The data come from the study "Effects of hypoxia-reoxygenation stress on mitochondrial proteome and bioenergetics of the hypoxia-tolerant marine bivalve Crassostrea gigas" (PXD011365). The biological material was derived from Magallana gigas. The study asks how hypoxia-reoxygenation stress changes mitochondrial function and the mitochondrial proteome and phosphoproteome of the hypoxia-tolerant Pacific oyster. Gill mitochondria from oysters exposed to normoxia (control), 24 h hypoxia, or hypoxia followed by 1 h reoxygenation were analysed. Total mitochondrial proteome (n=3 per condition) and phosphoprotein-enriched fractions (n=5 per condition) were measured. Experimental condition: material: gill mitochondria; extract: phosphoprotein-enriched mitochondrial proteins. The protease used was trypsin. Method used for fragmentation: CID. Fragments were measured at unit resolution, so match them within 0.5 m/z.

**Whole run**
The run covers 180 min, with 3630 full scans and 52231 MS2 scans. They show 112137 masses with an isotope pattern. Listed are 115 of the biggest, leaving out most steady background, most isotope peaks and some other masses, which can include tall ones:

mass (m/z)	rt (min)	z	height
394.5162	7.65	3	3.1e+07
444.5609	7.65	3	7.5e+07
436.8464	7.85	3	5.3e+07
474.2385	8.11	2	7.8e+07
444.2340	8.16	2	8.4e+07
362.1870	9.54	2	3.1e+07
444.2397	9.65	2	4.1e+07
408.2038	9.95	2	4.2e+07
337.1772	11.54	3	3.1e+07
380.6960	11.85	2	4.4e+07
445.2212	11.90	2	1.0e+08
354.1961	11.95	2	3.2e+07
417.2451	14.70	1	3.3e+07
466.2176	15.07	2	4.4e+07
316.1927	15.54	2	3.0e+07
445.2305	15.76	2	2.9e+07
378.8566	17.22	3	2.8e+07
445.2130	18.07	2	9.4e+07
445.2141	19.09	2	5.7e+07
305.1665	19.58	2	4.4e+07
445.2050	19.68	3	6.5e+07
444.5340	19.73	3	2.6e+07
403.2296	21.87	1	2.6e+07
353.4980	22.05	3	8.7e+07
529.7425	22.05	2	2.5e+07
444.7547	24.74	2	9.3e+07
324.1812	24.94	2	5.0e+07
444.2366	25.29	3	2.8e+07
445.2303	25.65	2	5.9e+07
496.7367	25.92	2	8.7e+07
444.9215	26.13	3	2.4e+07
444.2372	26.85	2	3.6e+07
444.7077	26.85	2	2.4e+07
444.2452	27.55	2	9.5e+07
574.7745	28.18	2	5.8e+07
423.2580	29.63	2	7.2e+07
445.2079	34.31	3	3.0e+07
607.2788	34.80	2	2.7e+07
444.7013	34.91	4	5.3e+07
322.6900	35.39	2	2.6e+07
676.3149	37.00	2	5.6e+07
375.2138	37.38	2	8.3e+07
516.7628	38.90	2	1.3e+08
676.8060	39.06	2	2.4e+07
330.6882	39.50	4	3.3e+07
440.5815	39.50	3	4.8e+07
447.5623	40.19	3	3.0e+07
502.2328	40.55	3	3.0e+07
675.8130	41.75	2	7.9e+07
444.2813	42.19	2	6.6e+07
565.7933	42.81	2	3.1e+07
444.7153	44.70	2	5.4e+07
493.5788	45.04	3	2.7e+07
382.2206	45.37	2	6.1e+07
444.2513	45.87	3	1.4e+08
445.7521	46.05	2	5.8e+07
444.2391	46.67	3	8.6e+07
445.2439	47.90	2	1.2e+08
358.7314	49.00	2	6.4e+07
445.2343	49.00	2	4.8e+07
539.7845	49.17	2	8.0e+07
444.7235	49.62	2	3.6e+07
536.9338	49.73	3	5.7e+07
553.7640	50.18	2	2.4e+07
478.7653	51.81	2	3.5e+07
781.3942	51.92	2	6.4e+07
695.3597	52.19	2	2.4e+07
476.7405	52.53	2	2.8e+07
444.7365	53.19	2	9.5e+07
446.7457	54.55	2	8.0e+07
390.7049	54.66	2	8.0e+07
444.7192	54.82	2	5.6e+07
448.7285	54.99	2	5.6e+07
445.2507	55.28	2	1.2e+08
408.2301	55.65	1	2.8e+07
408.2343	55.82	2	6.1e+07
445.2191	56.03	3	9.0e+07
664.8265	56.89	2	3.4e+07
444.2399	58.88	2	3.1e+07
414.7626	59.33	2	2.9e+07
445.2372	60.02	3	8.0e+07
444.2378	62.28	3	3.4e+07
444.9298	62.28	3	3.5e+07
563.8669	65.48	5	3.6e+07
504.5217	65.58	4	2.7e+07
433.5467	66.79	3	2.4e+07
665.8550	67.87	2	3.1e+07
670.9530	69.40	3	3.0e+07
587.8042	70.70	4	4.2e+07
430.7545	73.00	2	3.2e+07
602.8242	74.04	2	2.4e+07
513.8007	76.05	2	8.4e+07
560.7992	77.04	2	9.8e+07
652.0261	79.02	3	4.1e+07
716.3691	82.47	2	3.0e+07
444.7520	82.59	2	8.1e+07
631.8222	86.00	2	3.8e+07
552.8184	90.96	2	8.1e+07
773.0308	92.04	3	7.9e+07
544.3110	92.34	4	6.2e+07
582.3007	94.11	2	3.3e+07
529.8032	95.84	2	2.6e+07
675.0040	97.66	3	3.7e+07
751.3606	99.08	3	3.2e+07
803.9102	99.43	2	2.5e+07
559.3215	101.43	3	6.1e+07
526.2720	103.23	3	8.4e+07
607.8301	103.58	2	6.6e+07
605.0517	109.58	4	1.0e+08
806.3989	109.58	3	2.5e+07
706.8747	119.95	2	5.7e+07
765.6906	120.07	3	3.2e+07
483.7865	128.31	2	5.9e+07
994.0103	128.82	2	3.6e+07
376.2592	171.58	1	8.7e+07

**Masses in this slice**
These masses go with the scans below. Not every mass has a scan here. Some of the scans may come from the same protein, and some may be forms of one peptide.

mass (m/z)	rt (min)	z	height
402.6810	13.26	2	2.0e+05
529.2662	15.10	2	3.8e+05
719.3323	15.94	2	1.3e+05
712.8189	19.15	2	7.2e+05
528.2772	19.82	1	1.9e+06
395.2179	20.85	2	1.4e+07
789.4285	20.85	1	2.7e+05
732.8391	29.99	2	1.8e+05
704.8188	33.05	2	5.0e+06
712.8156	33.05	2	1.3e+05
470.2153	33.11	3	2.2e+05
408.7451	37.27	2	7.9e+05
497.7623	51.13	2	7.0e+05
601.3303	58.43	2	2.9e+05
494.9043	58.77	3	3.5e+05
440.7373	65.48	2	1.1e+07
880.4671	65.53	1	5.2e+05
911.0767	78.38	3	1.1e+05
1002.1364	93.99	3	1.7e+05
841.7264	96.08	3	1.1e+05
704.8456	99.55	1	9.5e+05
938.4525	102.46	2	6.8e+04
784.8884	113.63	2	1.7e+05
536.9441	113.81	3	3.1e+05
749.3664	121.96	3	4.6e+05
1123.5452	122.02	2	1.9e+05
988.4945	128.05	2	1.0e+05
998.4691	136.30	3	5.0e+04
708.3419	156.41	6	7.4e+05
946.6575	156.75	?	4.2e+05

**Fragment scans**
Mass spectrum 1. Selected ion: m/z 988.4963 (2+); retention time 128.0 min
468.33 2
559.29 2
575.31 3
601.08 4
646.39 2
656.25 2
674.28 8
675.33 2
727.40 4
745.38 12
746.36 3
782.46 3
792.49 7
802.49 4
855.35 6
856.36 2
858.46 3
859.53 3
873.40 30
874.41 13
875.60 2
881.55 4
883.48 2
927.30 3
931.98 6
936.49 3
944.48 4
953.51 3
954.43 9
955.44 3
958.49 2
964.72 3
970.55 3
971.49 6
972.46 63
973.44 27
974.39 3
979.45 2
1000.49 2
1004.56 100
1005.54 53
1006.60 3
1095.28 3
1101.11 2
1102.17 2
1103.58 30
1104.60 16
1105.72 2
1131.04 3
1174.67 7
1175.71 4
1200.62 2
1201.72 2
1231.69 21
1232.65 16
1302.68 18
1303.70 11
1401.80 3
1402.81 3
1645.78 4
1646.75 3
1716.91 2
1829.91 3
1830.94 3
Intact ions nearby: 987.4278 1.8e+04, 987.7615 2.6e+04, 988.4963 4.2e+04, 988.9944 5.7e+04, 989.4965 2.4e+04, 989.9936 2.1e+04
Sequences that fit:
1. DC(cam)IDAVAGAVPDGSGFIAIK (prob. 0.99)
Peak identities: [(1004.56, "y10"), (972.46, "b10"), (1005.54, "y10 iso1"), (873.40, "b9"), (1103.58, "y11"), (973.44, "b10 iso1"), (1231.69, "y13"), (1302.68, "y14"), (1104.60, "y11 iso1"), (1232.65, "y13 iso1"), (874.41, "b9 iso1"), (745.38, "b7"), (1303.70, "y14 iso1"), (954.43, "b10-H2O"), (674.28, "b6"), (1174.67, "y12"), (792.49, "y8"), (855.35, "b9-H2O"), (727.40, "b7-H2O"), (1175.71, "y12 iso1"), (944.48, "a10"), (802.49, "b8"), (1645.78, "b17"), (746.36, "b7 iso1"), (1401.80, "y15"), (1830.94, "b19 iso1"), (1402.81, "y15 iso1"), (1646.75, "b17 iso1"), (575.31, "b5"), (1829.91, "b19"), (656.25, "b6-H2O"), (675.33, "b6 iso1"), (646.39, "a6"), (1716.91, "b18")]

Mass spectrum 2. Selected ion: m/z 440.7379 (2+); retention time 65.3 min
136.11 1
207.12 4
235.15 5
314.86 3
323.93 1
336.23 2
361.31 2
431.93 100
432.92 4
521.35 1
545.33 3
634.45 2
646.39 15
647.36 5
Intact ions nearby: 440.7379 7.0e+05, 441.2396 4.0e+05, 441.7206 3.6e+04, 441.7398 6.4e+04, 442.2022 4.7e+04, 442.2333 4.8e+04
Sequences that fit:
1. YATIAWR (prob. 0.99)
Peak identities: [(431.93, "precursor-H2O 2+"), (646.39, "y5"), (235.15, "b2"), (647.36, "y5 iso1"), (207.12, "a2"), (545.33, "y4"), (314.86, "y5-H2O 2+"), (336.23, "b3"), (361.31, "y2")]

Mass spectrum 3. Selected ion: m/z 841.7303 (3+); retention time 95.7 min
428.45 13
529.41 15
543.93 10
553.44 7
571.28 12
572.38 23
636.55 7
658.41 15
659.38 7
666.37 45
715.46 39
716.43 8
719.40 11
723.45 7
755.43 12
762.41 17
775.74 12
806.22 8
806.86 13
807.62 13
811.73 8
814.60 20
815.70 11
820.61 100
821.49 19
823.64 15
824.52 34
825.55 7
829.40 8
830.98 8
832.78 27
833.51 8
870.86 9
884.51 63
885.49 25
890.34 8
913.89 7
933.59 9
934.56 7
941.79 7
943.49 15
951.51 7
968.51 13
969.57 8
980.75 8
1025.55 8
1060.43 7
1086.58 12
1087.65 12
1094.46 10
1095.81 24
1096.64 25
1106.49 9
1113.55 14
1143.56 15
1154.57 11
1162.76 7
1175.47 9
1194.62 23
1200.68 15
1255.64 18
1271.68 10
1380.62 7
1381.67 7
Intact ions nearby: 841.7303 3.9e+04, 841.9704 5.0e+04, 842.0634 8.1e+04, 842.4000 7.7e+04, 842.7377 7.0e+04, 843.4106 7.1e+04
Sequences that fit:
1. SC(pam)APPDLEPLSAQGPSDESPDALR (prob. 0.35)
Peak identities: [(820.61, "y16 2+"), (884.51, "b8"), (715.46, "y14 2+"), (885.49, "b8 iso1"), (572.38, "y11 2+"), (658.41, "y6"), (1143.56, "y11"), (1086.58, "y10"), (571.28, "y5"), (755.43, "b7"), (719.40, "b14 2+"), (543.93, "y10 2+"), (1271.68, "y12"), (1094.46, "b10"), (1175.47, "b23 2+"), (933.59, "b18 2+"), (811.73, "b16 2+ or y16-H2O 2+"), (1025.55, "b20 2+"), (659.38, "y6 iso1"), (1380.62, "b13"), (553.44, "y5-H2O"), (1381.67, "b13 iso1"), (941.79, "y18 2+"), (636.55, "y12 2+")]

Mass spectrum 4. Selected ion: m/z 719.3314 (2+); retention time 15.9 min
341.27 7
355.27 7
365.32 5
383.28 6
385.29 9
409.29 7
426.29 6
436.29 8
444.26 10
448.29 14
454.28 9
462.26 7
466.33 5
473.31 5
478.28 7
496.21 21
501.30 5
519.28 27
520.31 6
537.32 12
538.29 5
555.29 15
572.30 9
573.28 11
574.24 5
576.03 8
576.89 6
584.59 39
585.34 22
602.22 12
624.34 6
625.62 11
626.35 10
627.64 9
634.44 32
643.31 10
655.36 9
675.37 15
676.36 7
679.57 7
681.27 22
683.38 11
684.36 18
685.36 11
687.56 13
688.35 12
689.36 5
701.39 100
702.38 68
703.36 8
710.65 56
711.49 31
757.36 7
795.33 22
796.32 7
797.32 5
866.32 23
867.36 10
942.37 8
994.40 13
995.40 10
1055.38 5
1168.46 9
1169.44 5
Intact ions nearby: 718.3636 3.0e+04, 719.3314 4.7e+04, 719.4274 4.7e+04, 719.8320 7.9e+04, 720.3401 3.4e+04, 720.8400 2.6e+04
Sequences that fit:
1. VAVC(pam)QANGQSM(ox)SR (prob. 0.90)
Peak identities: [(710.65, "precursor-H2O 2+"), (584.59, "y10 2+"), (634.44, "y11 2+"), (866.32, "y8"), (681.27, "y6"), (795.33, "y7"), (496.21, "y4"), (555.29, "b5-NH3"), (994.40, "y9"), (995.40, "y9 iso1"), (626.35, "b6-NH3"), (643.31, "b6"), (867.36, "y8 iso1"), (444.26, "b4"), (572.30, "b5"), (1168.46, "y10"), (942.37, "b9"), (478.28, "y4-H2O"), (409.29, "y3"), (757.36, "b7"), (341.27, "y6 2+"), (426.29, "b4-H2O"), (624.34, "y5"), (1169.44, "y10 iso1")]

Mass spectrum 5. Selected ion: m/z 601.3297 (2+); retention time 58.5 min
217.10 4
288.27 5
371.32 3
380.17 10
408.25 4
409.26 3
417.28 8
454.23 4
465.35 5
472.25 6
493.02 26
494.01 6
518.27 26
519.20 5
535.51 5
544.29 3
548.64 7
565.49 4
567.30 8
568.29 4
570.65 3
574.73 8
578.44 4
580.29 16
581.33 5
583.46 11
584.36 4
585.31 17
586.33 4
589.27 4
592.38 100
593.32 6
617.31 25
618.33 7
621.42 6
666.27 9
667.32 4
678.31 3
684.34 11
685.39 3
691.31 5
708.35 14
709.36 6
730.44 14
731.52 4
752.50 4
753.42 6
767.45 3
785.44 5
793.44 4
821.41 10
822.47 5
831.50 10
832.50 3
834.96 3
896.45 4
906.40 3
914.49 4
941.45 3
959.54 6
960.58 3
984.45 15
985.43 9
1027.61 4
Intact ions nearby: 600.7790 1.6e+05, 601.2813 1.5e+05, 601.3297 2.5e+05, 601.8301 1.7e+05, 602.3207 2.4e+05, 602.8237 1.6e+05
Sequences that fit:
1. GGQQTLVTELR (prob. 0.99)
Peak identities: [(592.38, "precursor-H2O 2+"), (518.27, "y4"), (617.31, "y5"), (585.31, "b6"), (730.44, "y6"), (684.34, "b7"), (831.50, "y7"), (666.27, "b7-H2O"), (567.30, "b6-H2O"), (417.28, "y3"), (618.33, "y5 iso1"), (472.25, "b5"), (959.54, "y8"), (288.27, "y2"), (785.44, "b8"), (519.20, "y4 iso1"), (914.49, "b9"), (731.52, "y6 iso1"), (586.33, "b6 iso1"), (454.23, "b5-H2O"), (1027.61, "b10"), (896.45, "b9-H2O"), (767.45, "b8-H2O"), (685.39, "b7 iso1"), (832.50, "y7 iso1"), (544.29, "y9 2+"), (941.45, "y8-H2O"), (371.32, "b4"), (960.58, "y8 iso1")]

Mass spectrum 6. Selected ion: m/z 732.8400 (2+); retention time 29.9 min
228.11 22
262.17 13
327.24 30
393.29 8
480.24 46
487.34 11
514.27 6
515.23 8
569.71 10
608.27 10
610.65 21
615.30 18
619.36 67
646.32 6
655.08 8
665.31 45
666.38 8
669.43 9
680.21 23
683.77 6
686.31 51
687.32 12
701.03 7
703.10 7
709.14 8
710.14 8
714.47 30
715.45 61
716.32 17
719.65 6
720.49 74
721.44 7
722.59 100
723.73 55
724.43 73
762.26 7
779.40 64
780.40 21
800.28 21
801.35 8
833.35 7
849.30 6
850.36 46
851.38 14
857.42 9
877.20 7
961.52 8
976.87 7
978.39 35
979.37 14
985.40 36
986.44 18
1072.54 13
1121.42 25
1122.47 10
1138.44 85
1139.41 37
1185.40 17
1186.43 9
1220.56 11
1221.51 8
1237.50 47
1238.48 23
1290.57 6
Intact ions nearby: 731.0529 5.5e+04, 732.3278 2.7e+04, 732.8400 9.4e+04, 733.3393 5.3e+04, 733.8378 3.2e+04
Sequences that fit:
1. (cam)-VAVC(cam)QANGQSMSR (prob. 0.70)
Peak identities: [(1138.44, "y10"), (619.36, "y11 2+"), (779.40, "y7"), (686.31, "b6"), (1237.50, "y11"), (480.24, "y4"), (850.36, "y8"), (665.31, "y6"), (1139.41, "y10 iso1"), (985.40, "b9"), (978.39, "y9"), (327.24, "b3"), (1121.42, "y10-NH3"), (1238.48, "y11 iso1"), (228.11, "b2"), (780.40, "y7 iso1"), (800.28, "b7"), (615.30, "b5"), (986.44, "b9 iso1"), (1185.40, "b11-H2O"), (979.37, "y9 iso1"), (851.38, "y8 iso1"), (262.17, "y2"), (1072.54, "b10"), (687.32, "b6 iso1"), (487.34, "b4"), (1220.56, "y11-NH3"), (608.27, "y5"), (1122.47, "y10-NH3 iso1"), (569.71, "y10 2+"), (857.42, "b8"), (961.52, "y9-NH3"), (393.29, "y3"), (666.38, "y6 iso1"), (1221.51, "y11-NH3 iso1"), (801.35, "b7 iso1"), (833.35, "y8-NH3"), (762.26, "y7-NH3")]

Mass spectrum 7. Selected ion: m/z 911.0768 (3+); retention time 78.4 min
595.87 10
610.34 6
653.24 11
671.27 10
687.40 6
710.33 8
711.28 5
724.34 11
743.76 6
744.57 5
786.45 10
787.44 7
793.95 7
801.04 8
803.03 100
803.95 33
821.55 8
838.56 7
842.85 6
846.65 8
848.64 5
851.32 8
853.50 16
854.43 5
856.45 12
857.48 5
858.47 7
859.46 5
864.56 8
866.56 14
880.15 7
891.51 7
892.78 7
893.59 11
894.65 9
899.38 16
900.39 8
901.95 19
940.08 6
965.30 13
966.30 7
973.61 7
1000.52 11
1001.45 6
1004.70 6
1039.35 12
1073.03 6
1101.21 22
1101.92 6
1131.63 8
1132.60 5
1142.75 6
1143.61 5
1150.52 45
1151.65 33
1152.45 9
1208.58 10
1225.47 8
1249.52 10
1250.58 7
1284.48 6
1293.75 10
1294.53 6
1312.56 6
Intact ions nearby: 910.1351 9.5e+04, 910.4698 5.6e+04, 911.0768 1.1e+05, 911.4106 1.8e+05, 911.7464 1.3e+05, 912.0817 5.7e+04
Sequences that fit:
1. KLDSNEVTIMNC(pam)SGEDAENYNSVK (prob. 0.90)
Peak identities: [(1150.52, "y10-H2O"), (1151.65, "y10-H2O iso1"), (853.50, "y7"), (866.56, "y15 2+"), (1039.35, "y9"), (724.34, "y6"), (1000.52, "b9"), (786.45, "b7"), (1208.58, "y11-NH3"), (1225.47, "y11"), (1131.63, "b10"), (710.33, "b12 2+"), (801.04, "y14 2+"), (973.61, "y17 2+"), (940.08, "b17 2+"), (1312.56, "y12"), (743.76, "y13 2+"), (687.40, "b6"), (1001.45, "b9 iso1"), (610.34, "y5"), (854.43, "y7 iso1"), (1132.60, "b10 iso1")]

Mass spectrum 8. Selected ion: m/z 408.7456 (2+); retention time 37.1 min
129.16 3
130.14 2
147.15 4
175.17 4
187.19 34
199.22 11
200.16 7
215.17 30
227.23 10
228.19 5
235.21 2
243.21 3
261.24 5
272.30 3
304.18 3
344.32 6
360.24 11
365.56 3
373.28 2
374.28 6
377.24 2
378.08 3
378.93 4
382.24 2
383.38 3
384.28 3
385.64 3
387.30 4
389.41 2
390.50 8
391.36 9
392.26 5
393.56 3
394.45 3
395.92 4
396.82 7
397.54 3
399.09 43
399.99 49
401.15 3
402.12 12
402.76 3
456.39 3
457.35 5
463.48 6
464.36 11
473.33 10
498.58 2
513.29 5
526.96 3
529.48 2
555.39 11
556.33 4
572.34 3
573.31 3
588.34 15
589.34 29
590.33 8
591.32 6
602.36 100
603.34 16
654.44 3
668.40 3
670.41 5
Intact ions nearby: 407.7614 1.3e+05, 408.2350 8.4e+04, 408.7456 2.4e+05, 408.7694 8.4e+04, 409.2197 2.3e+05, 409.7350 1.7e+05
Sequences that fit:
1. TLEIVNK (prob. 0.98)
Peak identities: [(602.36, "y5"), (399.99, "precursor-H2O 2+"), (187.19, "a2"), (215.17, "b2"), (603.34, "y5 iso1"), (360.24, "y3"), (473.33, "y4"), (457.35, "b4"), (670.41, "b6"), (261.24, "y2"), (147.15, "y1"), (243.21, "y2-H2O"), (129.16, "y1-H2O")]

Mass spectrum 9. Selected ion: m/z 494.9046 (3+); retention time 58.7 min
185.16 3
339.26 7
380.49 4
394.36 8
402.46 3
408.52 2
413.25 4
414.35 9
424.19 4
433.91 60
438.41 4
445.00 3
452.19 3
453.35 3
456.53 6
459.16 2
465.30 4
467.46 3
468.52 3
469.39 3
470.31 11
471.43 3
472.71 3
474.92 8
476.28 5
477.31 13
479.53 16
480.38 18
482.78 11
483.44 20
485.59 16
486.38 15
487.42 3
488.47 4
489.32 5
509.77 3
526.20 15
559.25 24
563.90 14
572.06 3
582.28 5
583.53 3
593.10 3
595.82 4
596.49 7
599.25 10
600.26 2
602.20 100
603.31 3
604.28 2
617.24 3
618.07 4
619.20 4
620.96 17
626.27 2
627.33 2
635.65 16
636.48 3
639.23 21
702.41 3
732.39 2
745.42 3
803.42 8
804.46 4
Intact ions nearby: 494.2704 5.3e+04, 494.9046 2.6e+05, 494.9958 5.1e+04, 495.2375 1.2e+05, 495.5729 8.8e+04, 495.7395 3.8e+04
Sequences that fit:
1. ELNMEPDQLHTR (prob. 0.95)
Peak identities: [(433.91, "y7 2+"), (620.96, "y10 2+"), (479.53, "b8 2+"), (526.20, "y4"), (563.90, "y9 2+"), (470.31, "b8-H2O 2+ or b4-H2O"), (599.25, "b5-H2O"), (414.35, "y10 3+"), (413.25, "y3"), (617.24, "b5")]

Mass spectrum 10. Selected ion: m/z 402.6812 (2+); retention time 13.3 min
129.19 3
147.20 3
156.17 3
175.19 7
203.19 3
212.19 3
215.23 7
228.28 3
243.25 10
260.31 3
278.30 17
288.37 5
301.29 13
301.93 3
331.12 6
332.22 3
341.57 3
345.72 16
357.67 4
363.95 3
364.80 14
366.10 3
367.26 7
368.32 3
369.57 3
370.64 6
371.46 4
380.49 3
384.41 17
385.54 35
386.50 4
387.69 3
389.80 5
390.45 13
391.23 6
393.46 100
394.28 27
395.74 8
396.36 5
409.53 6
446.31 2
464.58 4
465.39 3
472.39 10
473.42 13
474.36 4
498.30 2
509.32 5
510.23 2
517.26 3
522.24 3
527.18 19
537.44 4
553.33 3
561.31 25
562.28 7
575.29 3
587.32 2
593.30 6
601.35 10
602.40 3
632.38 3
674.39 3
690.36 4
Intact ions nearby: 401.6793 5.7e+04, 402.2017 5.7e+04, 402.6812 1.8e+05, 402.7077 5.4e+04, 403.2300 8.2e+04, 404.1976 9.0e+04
Sequences that fit:
1. NPAEDMK (prob. 0.99)
Peak identities: [(527.18, "b5"), (278.30, "y2"), (345.72, "y6 2+"), (593.30, "y5"), (509.32, "b5-H2O"), (690.36, "y6"), (522.24, "y4"), (129.19, "y1-H2O"), (147.20, "y1"), (575.29, "y5-H2O"), (212.19, "b2")]

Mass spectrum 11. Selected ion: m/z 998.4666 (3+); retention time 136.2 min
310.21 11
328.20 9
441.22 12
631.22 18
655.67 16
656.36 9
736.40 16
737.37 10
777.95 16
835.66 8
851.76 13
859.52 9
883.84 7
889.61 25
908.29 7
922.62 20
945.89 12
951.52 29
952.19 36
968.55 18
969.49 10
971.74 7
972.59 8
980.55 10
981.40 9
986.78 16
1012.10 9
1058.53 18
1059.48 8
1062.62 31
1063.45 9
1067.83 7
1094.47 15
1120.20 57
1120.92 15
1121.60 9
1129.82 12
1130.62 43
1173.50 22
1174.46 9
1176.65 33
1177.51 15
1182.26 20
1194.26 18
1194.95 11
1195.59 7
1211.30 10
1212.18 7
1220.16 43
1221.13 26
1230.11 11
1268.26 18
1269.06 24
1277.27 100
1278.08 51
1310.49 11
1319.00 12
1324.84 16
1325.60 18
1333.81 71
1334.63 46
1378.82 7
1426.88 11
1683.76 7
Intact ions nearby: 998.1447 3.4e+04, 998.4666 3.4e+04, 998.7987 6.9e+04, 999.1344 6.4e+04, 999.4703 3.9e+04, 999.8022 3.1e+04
Sequences that fit:
1. (ac)-VSVINSIDTSHEDMIHDAQLDYYGTK (prob. 0.99)
Peak identities: [(1277.27, "y22 2+"), (1333.81, "y23 2+"), (1120.20, "y19 2+"), (1220.16, "y21 2+"), (1176.65, "y20 2+"), (1062.62, "y18 2+"), (951.52, "y25 3+"), (889.61, "y23 3+"), (1173.50, "y10"), (922.62, "y24 3+"), (1182.26, "b21 2+"), (968.55, "y16 2+ or b17 2+"), (1058.53, "y9 or b10"), (631.22, "y5"), (1268.26, "y22-H2O 2+"), (777.95, "y13 2+"), (851.76, "y22 3+"), (441.22, "b4"), (1310.49, "y11"), (1426.88, "y25 2+"), (310.21, "b3-H2O"), (1174.46, "y10 iso1"), (859.52, "y7"), (328.20, "b3"), (1012.10, "y17 2+"), (835.66, "y14 2+"), (1683.76, "b15"), (1195.59, "b11"), (1067.83, "b19 2+")]

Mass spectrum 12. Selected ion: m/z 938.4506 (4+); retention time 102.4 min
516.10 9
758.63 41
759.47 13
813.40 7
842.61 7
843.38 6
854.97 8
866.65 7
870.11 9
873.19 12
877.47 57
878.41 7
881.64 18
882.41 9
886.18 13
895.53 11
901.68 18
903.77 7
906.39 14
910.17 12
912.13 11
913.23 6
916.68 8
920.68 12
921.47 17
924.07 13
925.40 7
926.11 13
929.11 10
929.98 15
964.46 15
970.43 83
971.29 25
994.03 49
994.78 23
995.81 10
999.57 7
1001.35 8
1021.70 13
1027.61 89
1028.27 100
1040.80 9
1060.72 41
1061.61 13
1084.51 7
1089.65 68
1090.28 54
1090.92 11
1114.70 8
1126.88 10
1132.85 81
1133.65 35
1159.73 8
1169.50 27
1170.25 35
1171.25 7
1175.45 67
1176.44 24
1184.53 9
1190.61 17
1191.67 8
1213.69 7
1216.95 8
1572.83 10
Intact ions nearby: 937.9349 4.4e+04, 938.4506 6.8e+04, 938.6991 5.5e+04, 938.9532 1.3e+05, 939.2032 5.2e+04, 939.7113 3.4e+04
Sequences that fit:
1. LNQESVTAGGTSNIEHDNSTGDHPVPVLDLSFNSAK (prob. 0.90)
Peak identities: [(1027.61, "y30 3+"), (970.43, "y28 3+"), (1132.85, "y33 3+"), (1089.65, "y32 3+"), (1175.45, "y34 3+"), (877.47, "b17 2+"), (994.03, "y29 3+"), (1060.72, "y31 3+"), (994.78, "y9"), (881.64, "y8"), (1190.61, "y11"), (995.81, "y9 iso1"), (1191.67, "y11 iso1"), (1114.70, "b22 2+"), (1213.69, "y35 3+"), (999.57, "y19 2+"), (925.40, "b18-H2O 2+")]

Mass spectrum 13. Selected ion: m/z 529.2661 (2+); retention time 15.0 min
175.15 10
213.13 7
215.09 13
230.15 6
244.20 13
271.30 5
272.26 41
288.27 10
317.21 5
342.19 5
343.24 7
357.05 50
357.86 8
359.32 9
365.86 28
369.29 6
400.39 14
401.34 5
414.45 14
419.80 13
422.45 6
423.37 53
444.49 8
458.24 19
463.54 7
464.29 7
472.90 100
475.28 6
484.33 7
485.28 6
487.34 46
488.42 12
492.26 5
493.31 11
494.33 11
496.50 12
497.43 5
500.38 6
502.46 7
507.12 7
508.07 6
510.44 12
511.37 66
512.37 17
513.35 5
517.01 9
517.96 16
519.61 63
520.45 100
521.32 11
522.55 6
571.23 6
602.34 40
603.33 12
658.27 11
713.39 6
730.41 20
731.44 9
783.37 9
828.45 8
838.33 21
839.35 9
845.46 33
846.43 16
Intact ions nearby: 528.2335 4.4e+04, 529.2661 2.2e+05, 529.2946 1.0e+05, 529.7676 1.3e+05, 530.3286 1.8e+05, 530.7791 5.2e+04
Sequences that fit:
1. (ac)-AVDQDSKPR (prob. 0.99)
Peak identities: [(520.45, "precursor-H2O 2+"), (472.90, "y8 2+"), (423.37, "y7 2+"), (487.34, "y4"), (272.26, "y2"), (602.34, "y5"), (845.46, "y7"), (365.86, "y6 2+"), (730.41, "y6"), (846.43, "y7 iso1"), (400.39, "y3"), (244.20, "y4 2+"), (488.42, "y4 iso1"), (603.33, "y5 iso1"), (658.27, "b6"), (175.15, "y1"), (731.44, "y6 iso1"), (828.45, "y7-NH3"), (213.13, "b2"), (571.23, "b5"), (713.39, "y6-NH3"), (401.34, "y3 iso1")]

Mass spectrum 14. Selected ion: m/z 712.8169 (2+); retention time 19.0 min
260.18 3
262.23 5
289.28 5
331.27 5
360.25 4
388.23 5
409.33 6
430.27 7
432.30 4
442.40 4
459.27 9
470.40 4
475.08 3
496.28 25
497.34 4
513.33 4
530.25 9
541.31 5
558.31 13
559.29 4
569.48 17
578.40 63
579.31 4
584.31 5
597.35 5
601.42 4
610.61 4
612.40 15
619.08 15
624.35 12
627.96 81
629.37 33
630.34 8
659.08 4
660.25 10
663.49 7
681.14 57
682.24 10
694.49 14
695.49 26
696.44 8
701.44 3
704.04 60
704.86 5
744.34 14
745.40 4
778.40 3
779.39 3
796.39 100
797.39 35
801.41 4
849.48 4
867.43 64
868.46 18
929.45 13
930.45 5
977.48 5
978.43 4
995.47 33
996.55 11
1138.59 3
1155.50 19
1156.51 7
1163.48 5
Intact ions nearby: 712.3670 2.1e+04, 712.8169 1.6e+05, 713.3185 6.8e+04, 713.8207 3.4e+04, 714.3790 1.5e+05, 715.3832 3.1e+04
Against scan 4, the neutral mass is about 13.03 Da lighter. The peaks in common include scan 4's y3, y4 and y5. Shifted by that mass, divided by the ion's charge: that scan's b7 to 744.34, b9 to 929.45, y10 to 1155.50, y10 2+ to 578.40, y11 2+ to 627.96.
Sequences that fit:
1. VAVC(cam)QAN(deam)GQSM(ox)SR (prob. 0.99)
Peak identities: [(796.39, "y7"), (627.96, "y11 2+"), (867.43, "y8"), (578.40, "y10 2+"), (704.04, "precursor-H2O 2+"), (797.39, "y7 iso1"), (995.47, "y9"), (629.37, "b6"), (496.28, "y4"), (1155.50, "y10"), (868.46, "y8 iso1"), (569.48, "y10-H2O 2+"), (612.40, "b6-NH3"), (744.34, "b7"), (558.31, "b5"), (929.45, "b9"), (624.35, "y5"), (996.55, "y9 iso1"), (530.25, "a5"), (630.34, "b6 iso1"), (1156.51, "y10 iso1"), (430.27, "b4"), (409.33, "y3"), (541.31, "b5-NH3"), (262.23, "y2"), (930.45, "b9 iso1"), (1163.48, "b11"), (977.48, "y9-H2O"), (849.48, "y8-H2O"), (745.40, "b7 iso1"), (801.41, "b8"), (497.34, "y4 iso1"), (559.29, "b5 iso1"), (779.39, "y7-NH3"), (778.40, "y7-H2O")]

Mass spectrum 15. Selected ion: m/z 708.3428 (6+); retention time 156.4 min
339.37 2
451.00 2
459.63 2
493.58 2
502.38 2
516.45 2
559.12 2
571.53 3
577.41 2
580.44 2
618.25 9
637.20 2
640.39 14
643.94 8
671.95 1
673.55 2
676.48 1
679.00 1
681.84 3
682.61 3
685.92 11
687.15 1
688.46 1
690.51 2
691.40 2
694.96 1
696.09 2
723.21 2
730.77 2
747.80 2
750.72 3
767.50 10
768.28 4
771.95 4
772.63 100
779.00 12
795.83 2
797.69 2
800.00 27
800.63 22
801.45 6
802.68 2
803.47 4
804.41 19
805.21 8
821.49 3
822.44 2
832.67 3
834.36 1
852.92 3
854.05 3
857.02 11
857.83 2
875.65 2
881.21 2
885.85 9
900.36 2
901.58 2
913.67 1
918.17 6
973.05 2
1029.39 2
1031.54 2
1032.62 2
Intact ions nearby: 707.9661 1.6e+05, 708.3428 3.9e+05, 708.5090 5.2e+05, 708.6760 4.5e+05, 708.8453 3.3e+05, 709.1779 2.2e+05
Sequences that fit:
1. AATIGYEDPIQPTFNSTTHSYHSVMEEIMTQINHRPK selected as M+1 (prob. 0.55)
Peak identities: [(803.47, "b8-H2O"), (821.49, "b8"), (900.36, "b9-H2O"), (822.44, "b8 iso1")]

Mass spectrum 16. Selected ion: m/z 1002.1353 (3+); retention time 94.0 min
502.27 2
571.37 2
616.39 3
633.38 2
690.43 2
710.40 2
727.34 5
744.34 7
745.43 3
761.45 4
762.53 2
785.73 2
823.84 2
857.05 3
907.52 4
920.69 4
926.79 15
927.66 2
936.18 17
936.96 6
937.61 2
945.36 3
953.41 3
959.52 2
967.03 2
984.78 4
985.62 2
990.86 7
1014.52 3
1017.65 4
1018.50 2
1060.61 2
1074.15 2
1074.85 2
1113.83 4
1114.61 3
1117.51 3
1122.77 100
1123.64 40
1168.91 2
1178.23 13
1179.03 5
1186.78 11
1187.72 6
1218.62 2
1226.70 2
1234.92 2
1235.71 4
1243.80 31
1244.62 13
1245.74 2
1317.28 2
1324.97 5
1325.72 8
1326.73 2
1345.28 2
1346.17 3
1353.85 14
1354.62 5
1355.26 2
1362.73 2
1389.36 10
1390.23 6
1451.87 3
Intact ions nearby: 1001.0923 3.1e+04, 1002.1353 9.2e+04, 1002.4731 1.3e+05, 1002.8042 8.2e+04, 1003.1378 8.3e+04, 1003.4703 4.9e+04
Sequences that fit:
1. LNAGYNQPLYGTTSAETYDHSNAFLEK (prob. 0.99)
Peak identities: [(1122.77, "y20 2+"), (1243.80, "y22 2+"), (936.18, "y17 2+"), (926.79, "y25 3+ or y17-H2O 2+"), (1353.85, "y24 2+"), (1186.78, "y21 2+"), (1389.36, "y25 2+"), (744.34, "b7-NH3"), (727.34, "y12 2+"), (761.45, "b7"), (1017.65, "y18 2+"), (907.52, "y16 2+"), (945.36, "y8"), (745.43, "b7-NH3 iso1"), (953.41, "b9-H2O"), (1117.51, "b10-NH3"), (857.05, "y15 2+"), (1074.15, "y19 2+"), (1060.61, "y9"), (502.27, "b5-NH3"), (762.53, "b7 iso1")]

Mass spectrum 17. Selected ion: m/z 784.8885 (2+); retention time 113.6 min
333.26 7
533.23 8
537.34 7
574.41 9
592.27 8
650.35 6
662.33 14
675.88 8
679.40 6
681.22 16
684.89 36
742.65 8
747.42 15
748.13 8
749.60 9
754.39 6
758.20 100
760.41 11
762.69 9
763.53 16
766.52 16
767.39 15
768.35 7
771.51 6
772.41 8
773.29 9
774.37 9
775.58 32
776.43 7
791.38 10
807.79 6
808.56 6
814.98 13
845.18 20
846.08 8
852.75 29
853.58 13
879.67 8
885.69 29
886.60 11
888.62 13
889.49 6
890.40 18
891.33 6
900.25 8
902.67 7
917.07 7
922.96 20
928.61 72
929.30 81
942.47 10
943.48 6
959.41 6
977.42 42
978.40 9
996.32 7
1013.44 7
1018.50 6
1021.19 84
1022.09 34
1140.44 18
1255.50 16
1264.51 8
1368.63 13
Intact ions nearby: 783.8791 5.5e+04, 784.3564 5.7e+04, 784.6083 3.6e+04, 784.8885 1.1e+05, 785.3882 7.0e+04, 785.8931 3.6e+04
Sequences that fit:
1. SILDYSVEEDLSAK (prob. 0.99)
Peak identities: [(977.42, "y9"), (684.89, "y12 2+"), (775.58, "precursor-H2O 2+"), (1140.44, "y10"), (890.40, "y8"), (1255.50, "y11"), (662.33, "y6"), (1368.63, "y12"), (760.41, "b7-H2O"), (791.38, "y7"), (774.37, "y7-NH3"), (773.29, "y7-H2O"), (978.40, "y9 iso1"), (533.23, "y5"), (592.27, "b5"), (1264.51, "b11"), (891.33, "y8 iso1"), (1018.50, "b9-H2O"), (679.40, "b6"), (959.41, "y9-H2O")]

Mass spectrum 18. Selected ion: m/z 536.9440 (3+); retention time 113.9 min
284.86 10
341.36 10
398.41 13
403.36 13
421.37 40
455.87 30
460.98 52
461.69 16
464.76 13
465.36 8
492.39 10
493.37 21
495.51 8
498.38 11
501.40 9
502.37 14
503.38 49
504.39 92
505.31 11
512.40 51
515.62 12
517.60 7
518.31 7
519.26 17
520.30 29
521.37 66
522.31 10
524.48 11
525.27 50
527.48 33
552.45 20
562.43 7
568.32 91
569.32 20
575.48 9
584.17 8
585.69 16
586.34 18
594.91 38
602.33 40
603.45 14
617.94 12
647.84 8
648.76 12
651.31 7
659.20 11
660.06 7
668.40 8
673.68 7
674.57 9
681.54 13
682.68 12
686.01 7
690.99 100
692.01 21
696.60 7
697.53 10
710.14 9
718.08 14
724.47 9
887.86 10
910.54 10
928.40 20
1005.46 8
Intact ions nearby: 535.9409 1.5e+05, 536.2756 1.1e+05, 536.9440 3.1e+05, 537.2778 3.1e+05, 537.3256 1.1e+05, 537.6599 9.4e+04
Sequences that fit:
1. HSYLTPNDLFFVR (prob. 0.99)
Peak identities: [(504.39, "y8 2+"), (568.32, "y4"), (521.37, "b9 2+"), (512.40, "b9-H2O 2+"), (602.33, "b5"), (421.37, "y3"), (594.91, "b10 2+"), (455.87, "y7 2+ or b8-H2O 2+"), (928.40, "b8"), (569.32, "y4 iso1"), (718.08, "b12 2+"), (603.45, "b5 iso1"), (464.76, "b8 2+"), (681.54, "y5"), (910.54, "y7"), (341.36, "b6-H2O 2+ or y5 2+"), (284.86, "y4 2+"), (501.40, "b4"), (584.17, "b5-H2O"), (668.40, "b11 2+")]

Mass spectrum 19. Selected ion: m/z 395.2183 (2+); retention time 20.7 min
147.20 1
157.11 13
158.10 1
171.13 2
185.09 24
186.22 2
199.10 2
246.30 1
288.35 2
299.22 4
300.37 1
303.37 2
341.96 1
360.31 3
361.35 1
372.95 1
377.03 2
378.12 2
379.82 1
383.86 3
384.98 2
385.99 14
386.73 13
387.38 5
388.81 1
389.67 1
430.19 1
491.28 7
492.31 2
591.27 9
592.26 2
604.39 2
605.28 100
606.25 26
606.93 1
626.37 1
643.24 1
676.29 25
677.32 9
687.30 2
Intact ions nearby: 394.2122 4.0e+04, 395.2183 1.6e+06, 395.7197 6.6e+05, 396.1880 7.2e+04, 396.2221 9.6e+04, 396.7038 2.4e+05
Sequences that fit:
1. IANMNVK (prob. 0.99)
Peak identities: [(605.28, "y5"), (606.25, "y5 iso1"), (676.29, "y6"), (185.09, "b2"), (385.99, "precursor-H2O 2+"), (157.11, "a2"), (677.32, "y6 iso1"), (491.28, "y4"), (299.22, "b3"), (360.31, "y3"), (492.31, "y4 iso1")]

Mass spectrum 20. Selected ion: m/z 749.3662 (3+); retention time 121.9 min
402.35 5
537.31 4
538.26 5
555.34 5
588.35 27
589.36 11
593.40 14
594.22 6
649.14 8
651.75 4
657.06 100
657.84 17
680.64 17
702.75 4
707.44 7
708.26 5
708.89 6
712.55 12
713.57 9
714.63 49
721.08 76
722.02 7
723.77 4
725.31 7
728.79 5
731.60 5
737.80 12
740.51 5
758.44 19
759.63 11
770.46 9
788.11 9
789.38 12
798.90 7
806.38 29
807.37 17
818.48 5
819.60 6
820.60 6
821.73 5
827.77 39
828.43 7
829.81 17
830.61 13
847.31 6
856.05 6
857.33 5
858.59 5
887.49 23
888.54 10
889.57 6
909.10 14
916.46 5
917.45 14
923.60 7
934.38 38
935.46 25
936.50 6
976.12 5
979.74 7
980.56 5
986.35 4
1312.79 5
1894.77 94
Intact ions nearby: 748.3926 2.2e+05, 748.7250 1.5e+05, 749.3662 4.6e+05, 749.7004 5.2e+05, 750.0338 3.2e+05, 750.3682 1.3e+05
Sequences that fit:
1. AADTAYNVQPDNVEGIWNLR (prob. 0.99)
Peak identities: [(657.06, "y11 2+"), (721.08, "y12 2+"), (827.77, "y14 2+"), (934.38, "b9"), (806.38, "b8"), (588.35, "y4"), (935.46, "b9 iso1"), (887.49, "y7"), (758.44, "y6"), (680.64, "b13 2+"), (829.81, "b16 2+"), (807.37, "b8 iso1"), (909.10, "y15 2+"), (917.45, "b9-NH3"), (593.40, "b6"), (789.38, "b8-NH3"), (589.36, "y4 iso1"), (759.63, "y6 iso1"), (888.54, "y7 iso1"), (770.46, "y13 2+"), (707.44, "b7"), (594.22, "b6 iso1"), (1312.79, "y11"), (402.35, "y3"), (916.46, "b9-H2O"), (740.51, "y6-H2O"), (818.48, "y14-H2O 2+")]

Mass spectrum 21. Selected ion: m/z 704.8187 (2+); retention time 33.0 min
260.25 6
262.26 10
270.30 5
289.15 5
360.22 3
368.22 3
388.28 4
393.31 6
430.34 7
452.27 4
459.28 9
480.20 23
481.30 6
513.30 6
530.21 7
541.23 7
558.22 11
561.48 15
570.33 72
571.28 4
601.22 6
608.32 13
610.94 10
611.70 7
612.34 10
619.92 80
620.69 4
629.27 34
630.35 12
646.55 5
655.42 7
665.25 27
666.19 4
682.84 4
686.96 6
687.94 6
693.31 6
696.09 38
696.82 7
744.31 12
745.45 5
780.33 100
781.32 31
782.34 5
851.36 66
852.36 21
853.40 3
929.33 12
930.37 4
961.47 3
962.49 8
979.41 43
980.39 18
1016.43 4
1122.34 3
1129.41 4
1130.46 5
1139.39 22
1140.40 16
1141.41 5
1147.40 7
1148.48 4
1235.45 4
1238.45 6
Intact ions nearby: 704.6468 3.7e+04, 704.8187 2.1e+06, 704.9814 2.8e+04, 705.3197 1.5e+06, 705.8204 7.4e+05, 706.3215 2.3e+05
Compared with scan 14, the neutral mass is about 16.00 Da lighter. Recurring here: scan 14's b5, b6, b7, b9 and y2. Shifted by that mass: that scan's b11 to 1147.40, y3 to 393.31, y4 to 480.20, y5 to 608.32, y7 to 780.33.
Sequences that fit:
1. VAVC(cam)QAN(deam)GQSMSR (prob. 0.99)
Peak identities: [(780.33, "y7"), (619.92, "y11 2+"), (570.33, "y10 2+"), (851.36, "y8"), (979.41, "y9"), (696.09, "precursor-H2O 2+"), (629.27, "b6"), (781.32, "y7 iso1"), (665.25, "y6"), (480.20, "y4"), (1139.39, "y10"), (852.36, "y8 iso1"), (980.39, "y9 iso1"), (1140.40, "y10 iso1"), (608.32, "y5"), (744.31, "b7"), (630.35, "b6 iso1"), (929.33, "b9"), (558.22, "b5"), (262.26, "y2"), (612.34, "b6-NH3"), (610.94, "y11-H2O 2+"), (655.42, "y12 2+"), (530.21, "a5"), (1147.40, "b11"), (541.23, "b5-NH3"), (1238.45, "y11"), (481.30, "y4 iso1"), (393.31, "y3"), (270.30, "b3"), (745.45, "b7 iso1"), (1130.46, "b11-NH3"), (666.19, "y6 iso1"), (1016.43, "b10"), (1148.48, "b11 iso1"), (1129.41, "b11-H2O"), (930.37, "b9 iso1"), (961.47, "y9-H2O"), (1122.34, "y10-NH3")]

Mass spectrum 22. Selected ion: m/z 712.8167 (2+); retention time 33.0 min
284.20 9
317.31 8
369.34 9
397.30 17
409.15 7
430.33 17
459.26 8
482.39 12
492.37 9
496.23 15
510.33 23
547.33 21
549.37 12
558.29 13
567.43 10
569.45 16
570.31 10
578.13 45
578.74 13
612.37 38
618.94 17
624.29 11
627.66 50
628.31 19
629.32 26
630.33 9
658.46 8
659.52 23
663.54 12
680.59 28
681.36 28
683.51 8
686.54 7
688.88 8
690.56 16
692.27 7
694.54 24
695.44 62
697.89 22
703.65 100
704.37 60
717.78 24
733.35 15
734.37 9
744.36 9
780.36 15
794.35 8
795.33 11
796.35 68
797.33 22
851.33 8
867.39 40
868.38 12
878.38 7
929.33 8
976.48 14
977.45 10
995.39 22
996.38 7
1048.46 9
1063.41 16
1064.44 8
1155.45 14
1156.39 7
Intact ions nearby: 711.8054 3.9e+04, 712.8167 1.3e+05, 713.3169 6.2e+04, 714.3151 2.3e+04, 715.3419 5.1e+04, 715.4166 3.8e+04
Same precursor as scan 14, but 14 min later. Shared peaks include scan 14's y4, y5, y7, y8, y9, y10, y10 2+ and y11 2+.
Sequences that fit:
1. VAVC(cam)QAN(deam)GQSM(ox)SR (prob. 0.99)
Peak identities: [(703.65, "precursor-H2O 2+"), (796.35, "y7"), (627.66, "y11 2+"), (578.13, "y10 2+"), (867.39, "y8"), (681.36, "y6"), (629.32, "b6"), (797.33, "y7 iso1"), (995.39, "y9"), (430.33, "b4"), (496.23, "y4"), (1155.45, "y10"), (558.29, "b5"), (868.38, "y8 iso1"), (663.54, "y12 2+"), (624.29, "y5"), (744.36, "b7"), (630.33, "b6 iso1"), (929.33, "b9"), (1156.39, "y10 iso1"), (409.15, "y3"), (996.38, "y9 iso1")]

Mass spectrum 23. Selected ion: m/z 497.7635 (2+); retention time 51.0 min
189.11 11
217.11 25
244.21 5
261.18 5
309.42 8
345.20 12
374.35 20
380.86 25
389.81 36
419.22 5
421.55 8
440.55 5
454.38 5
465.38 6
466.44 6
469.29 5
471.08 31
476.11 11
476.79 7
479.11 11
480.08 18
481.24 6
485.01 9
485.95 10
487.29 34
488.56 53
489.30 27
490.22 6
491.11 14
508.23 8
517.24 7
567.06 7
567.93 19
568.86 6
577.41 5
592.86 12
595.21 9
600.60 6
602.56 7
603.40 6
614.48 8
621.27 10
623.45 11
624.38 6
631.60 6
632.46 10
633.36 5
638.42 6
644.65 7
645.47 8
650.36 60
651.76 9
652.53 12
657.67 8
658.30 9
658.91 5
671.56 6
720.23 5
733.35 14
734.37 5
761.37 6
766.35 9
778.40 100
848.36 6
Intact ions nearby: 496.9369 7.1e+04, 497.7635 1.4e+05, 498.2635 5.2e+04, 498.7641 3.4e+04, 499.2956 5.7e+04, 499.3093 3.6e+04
Sequences that fit:
1. SEQYINLK (prob. 0.99)
Peak identities: [(778.40, "y6"), (650.36, "y5"), (488.56, "precursor-H2O 2+"), (389.81, "y6 2+"), (487.29, "y4"), (217.11, "b2"), (374.35, "y3"), (491.11, "b4-NH3"), (345.20, "b3"), (189.11, "a2"), (621.27, "b5"), (508.23, "b4"), (761.37, "y6-NH3"), (848.36, "b7"), (469.29, "y4-H2O"), (244.21, "y4 2+"), (454.38, "y7 2+")]

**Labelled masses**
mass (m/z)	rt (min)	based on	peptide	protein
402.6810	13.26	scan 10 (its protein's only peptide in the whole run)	NPAEDMK	Nucleosome assembly protein 1-like 1 (A0A8W8N679) (rests on one peptide)
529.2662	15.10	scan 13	(ac)-AVDQDSKPR	Regulator of G-protein signaling 7 (A0A8W8NE60)
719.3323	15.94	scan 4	VAVC(pam)QANGQSM(ox)SR	Uncharacterized protein (A0A8W8KNR0)
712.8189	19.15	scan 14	VAVC(cam)QAN(deam)GQSM(ox)SR	Uncharacterized protein (A0A8W8KNR0)
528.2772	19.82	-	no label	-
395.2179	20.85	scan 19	IANMNVK	Uncharacterized protein (A0A8W8KNR0)
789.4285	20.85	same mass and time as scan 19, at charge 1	IANMNVK	Uncharacterized protein (A0A8W8KNR0)
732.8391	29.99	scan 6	(cam)-VAVC(cam)QANGQSMSR (uncertain)	Uncharacterized protein (A0A8W8KNR0), if the peptide is right
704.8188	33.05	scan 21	VAVC(cam)QAN(deam)GQSMSR	Uncharacterized protein (A0A8W8KNR0)
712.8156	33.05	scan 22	VAVC(cam)QAN(deam)GQSM(ox)SR	Uncharacterized protein (A0A8W8KNR0)
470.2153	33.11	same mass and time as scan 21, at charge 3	VAVC(cam)QAN(deam)GQSMSR	Uncharacterized protein (A0A8W8KNR0)
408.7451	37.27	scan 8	TLEIVNK	Regulator of G-protein signaling 7 (A0A8W8NE60)
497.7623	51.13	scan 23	SEQYINLK	Regulator of G-protein signaling 7 (A0A8W8NE60)
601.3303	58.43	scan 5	GGQQTLVTELR	Protein SEC13 homolog (K1R2G9)
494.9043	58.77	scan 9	ELNMEPDQLHTR	Calpain catalytic domain-containing protein (A0A8W8MAY6)
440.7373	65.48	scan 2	YATIAWR	Uncharacterized protein (A0A8W8KNR0)
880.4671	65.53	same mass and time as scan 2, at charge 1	YATIAWR	Uncharacterized protein (A0A8W8KNR0)
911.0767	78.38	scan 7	KLDSNEVTIMNC(pam)SGEDAENYNSVK	Calpain catalytic domain-containing protein (A0A8W8MAY6)
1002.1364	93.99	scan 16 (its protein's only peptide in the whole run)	LNAGYNQPLYGTTSAETYDHSNAFLEK	Major facilitator superfamily associated domain-containing protein (A0A8W8N9Q2) (rests on one peptide)
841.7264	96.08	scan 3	SC(pam)APPDLEPLSAQGPSDESPDALR (only a guess)	Proline dehydrogenase (A0A8W8JQ29), if the peptide is right
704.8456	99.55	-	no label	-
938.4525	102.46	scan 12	LNQESVTAGGTSNIEHDNSTGDHPVPVLDLSFNSAK	Proline dehydrogenase (A0A8W8JQ29)
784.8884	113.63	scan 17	SILDYSVEEDLSAK	Proline dehydrogenase (A0A8W8JQ29)
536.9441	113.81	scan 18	HSYLTPNDLFFVR	sulfite oxidase (K1RFW1)
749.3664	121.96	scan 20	AADTAYNVQPDNVEGIWNLR	sulfite oxidase (K1RFW1)
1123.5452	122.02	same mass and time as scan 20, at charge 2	AADTAYNVQPDNVEGIWNLR	sulfite oxidase (K1RFW1)
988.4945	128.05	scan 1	DC(cam)IDAVAGAVPDGSGFIAIK	Proline dehydrogenase (A0A8W8JQ29)
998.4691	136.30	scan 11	(ac)-VSVINSIDTSHEDMIHDAQLDYYGTK	Protein SEC13 homolog (K1R2G9)
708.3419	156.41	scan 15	AATIGYEDPIQPTFNSTTHSYHSVMEEIMTQINHRPK selected as M+1 (uncertain)	Proline dehydrogenase (A0A8W8JQ29), if the peptide is right
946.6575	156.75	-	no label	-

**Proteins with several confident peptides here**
- Scans 1, 12 and 17: 3 peptides of Proline dehydrogenase (A0A8W8JQ29, Magallana gigas). These scans cover residues 43-78, 159-172 and 241-260 of its 624 residues. Scans 3 and 15 may belong here too.
- Scans 2, 4, 14, 19, 21 and 22: 3 peptides of Uncharacterized protein (A0A8W8KNR0, Magallana gigas). These scans cover residues 19-25, 31-43 and 82-88 of its 146 residues. Scan 6 may belong here too.
- Scans 5 and 11: 2 peptides of Protein SEC13 homolog (CGI_10012685, K1R2G9, Magallana gigas). These scans cover residues 720-745 and 762-772 of its 1030 residues.
- Scans 7 and 9: 2 peptides of Calpain catalytic domain-containing protein (A0A8W8MAY6, Magallana gigas). These scans cover residues 446-457 and 720-743 of its 883 residues.
- Scans 8, 13 and 23: 3 peptides of Regulator of G-protein signaling 7 (A0A8W8NE60, Magallana gigas). These scans cover residues 9-17, 403-409 and 447-454 of its 620 residues.
- Scans 18 and 20: 2 peptides of sulfite oxidase (CGI_10026671, K1RFW1, Magallana gigas). These scans cover residues 183-195 and 492-511 of its 1766 residues.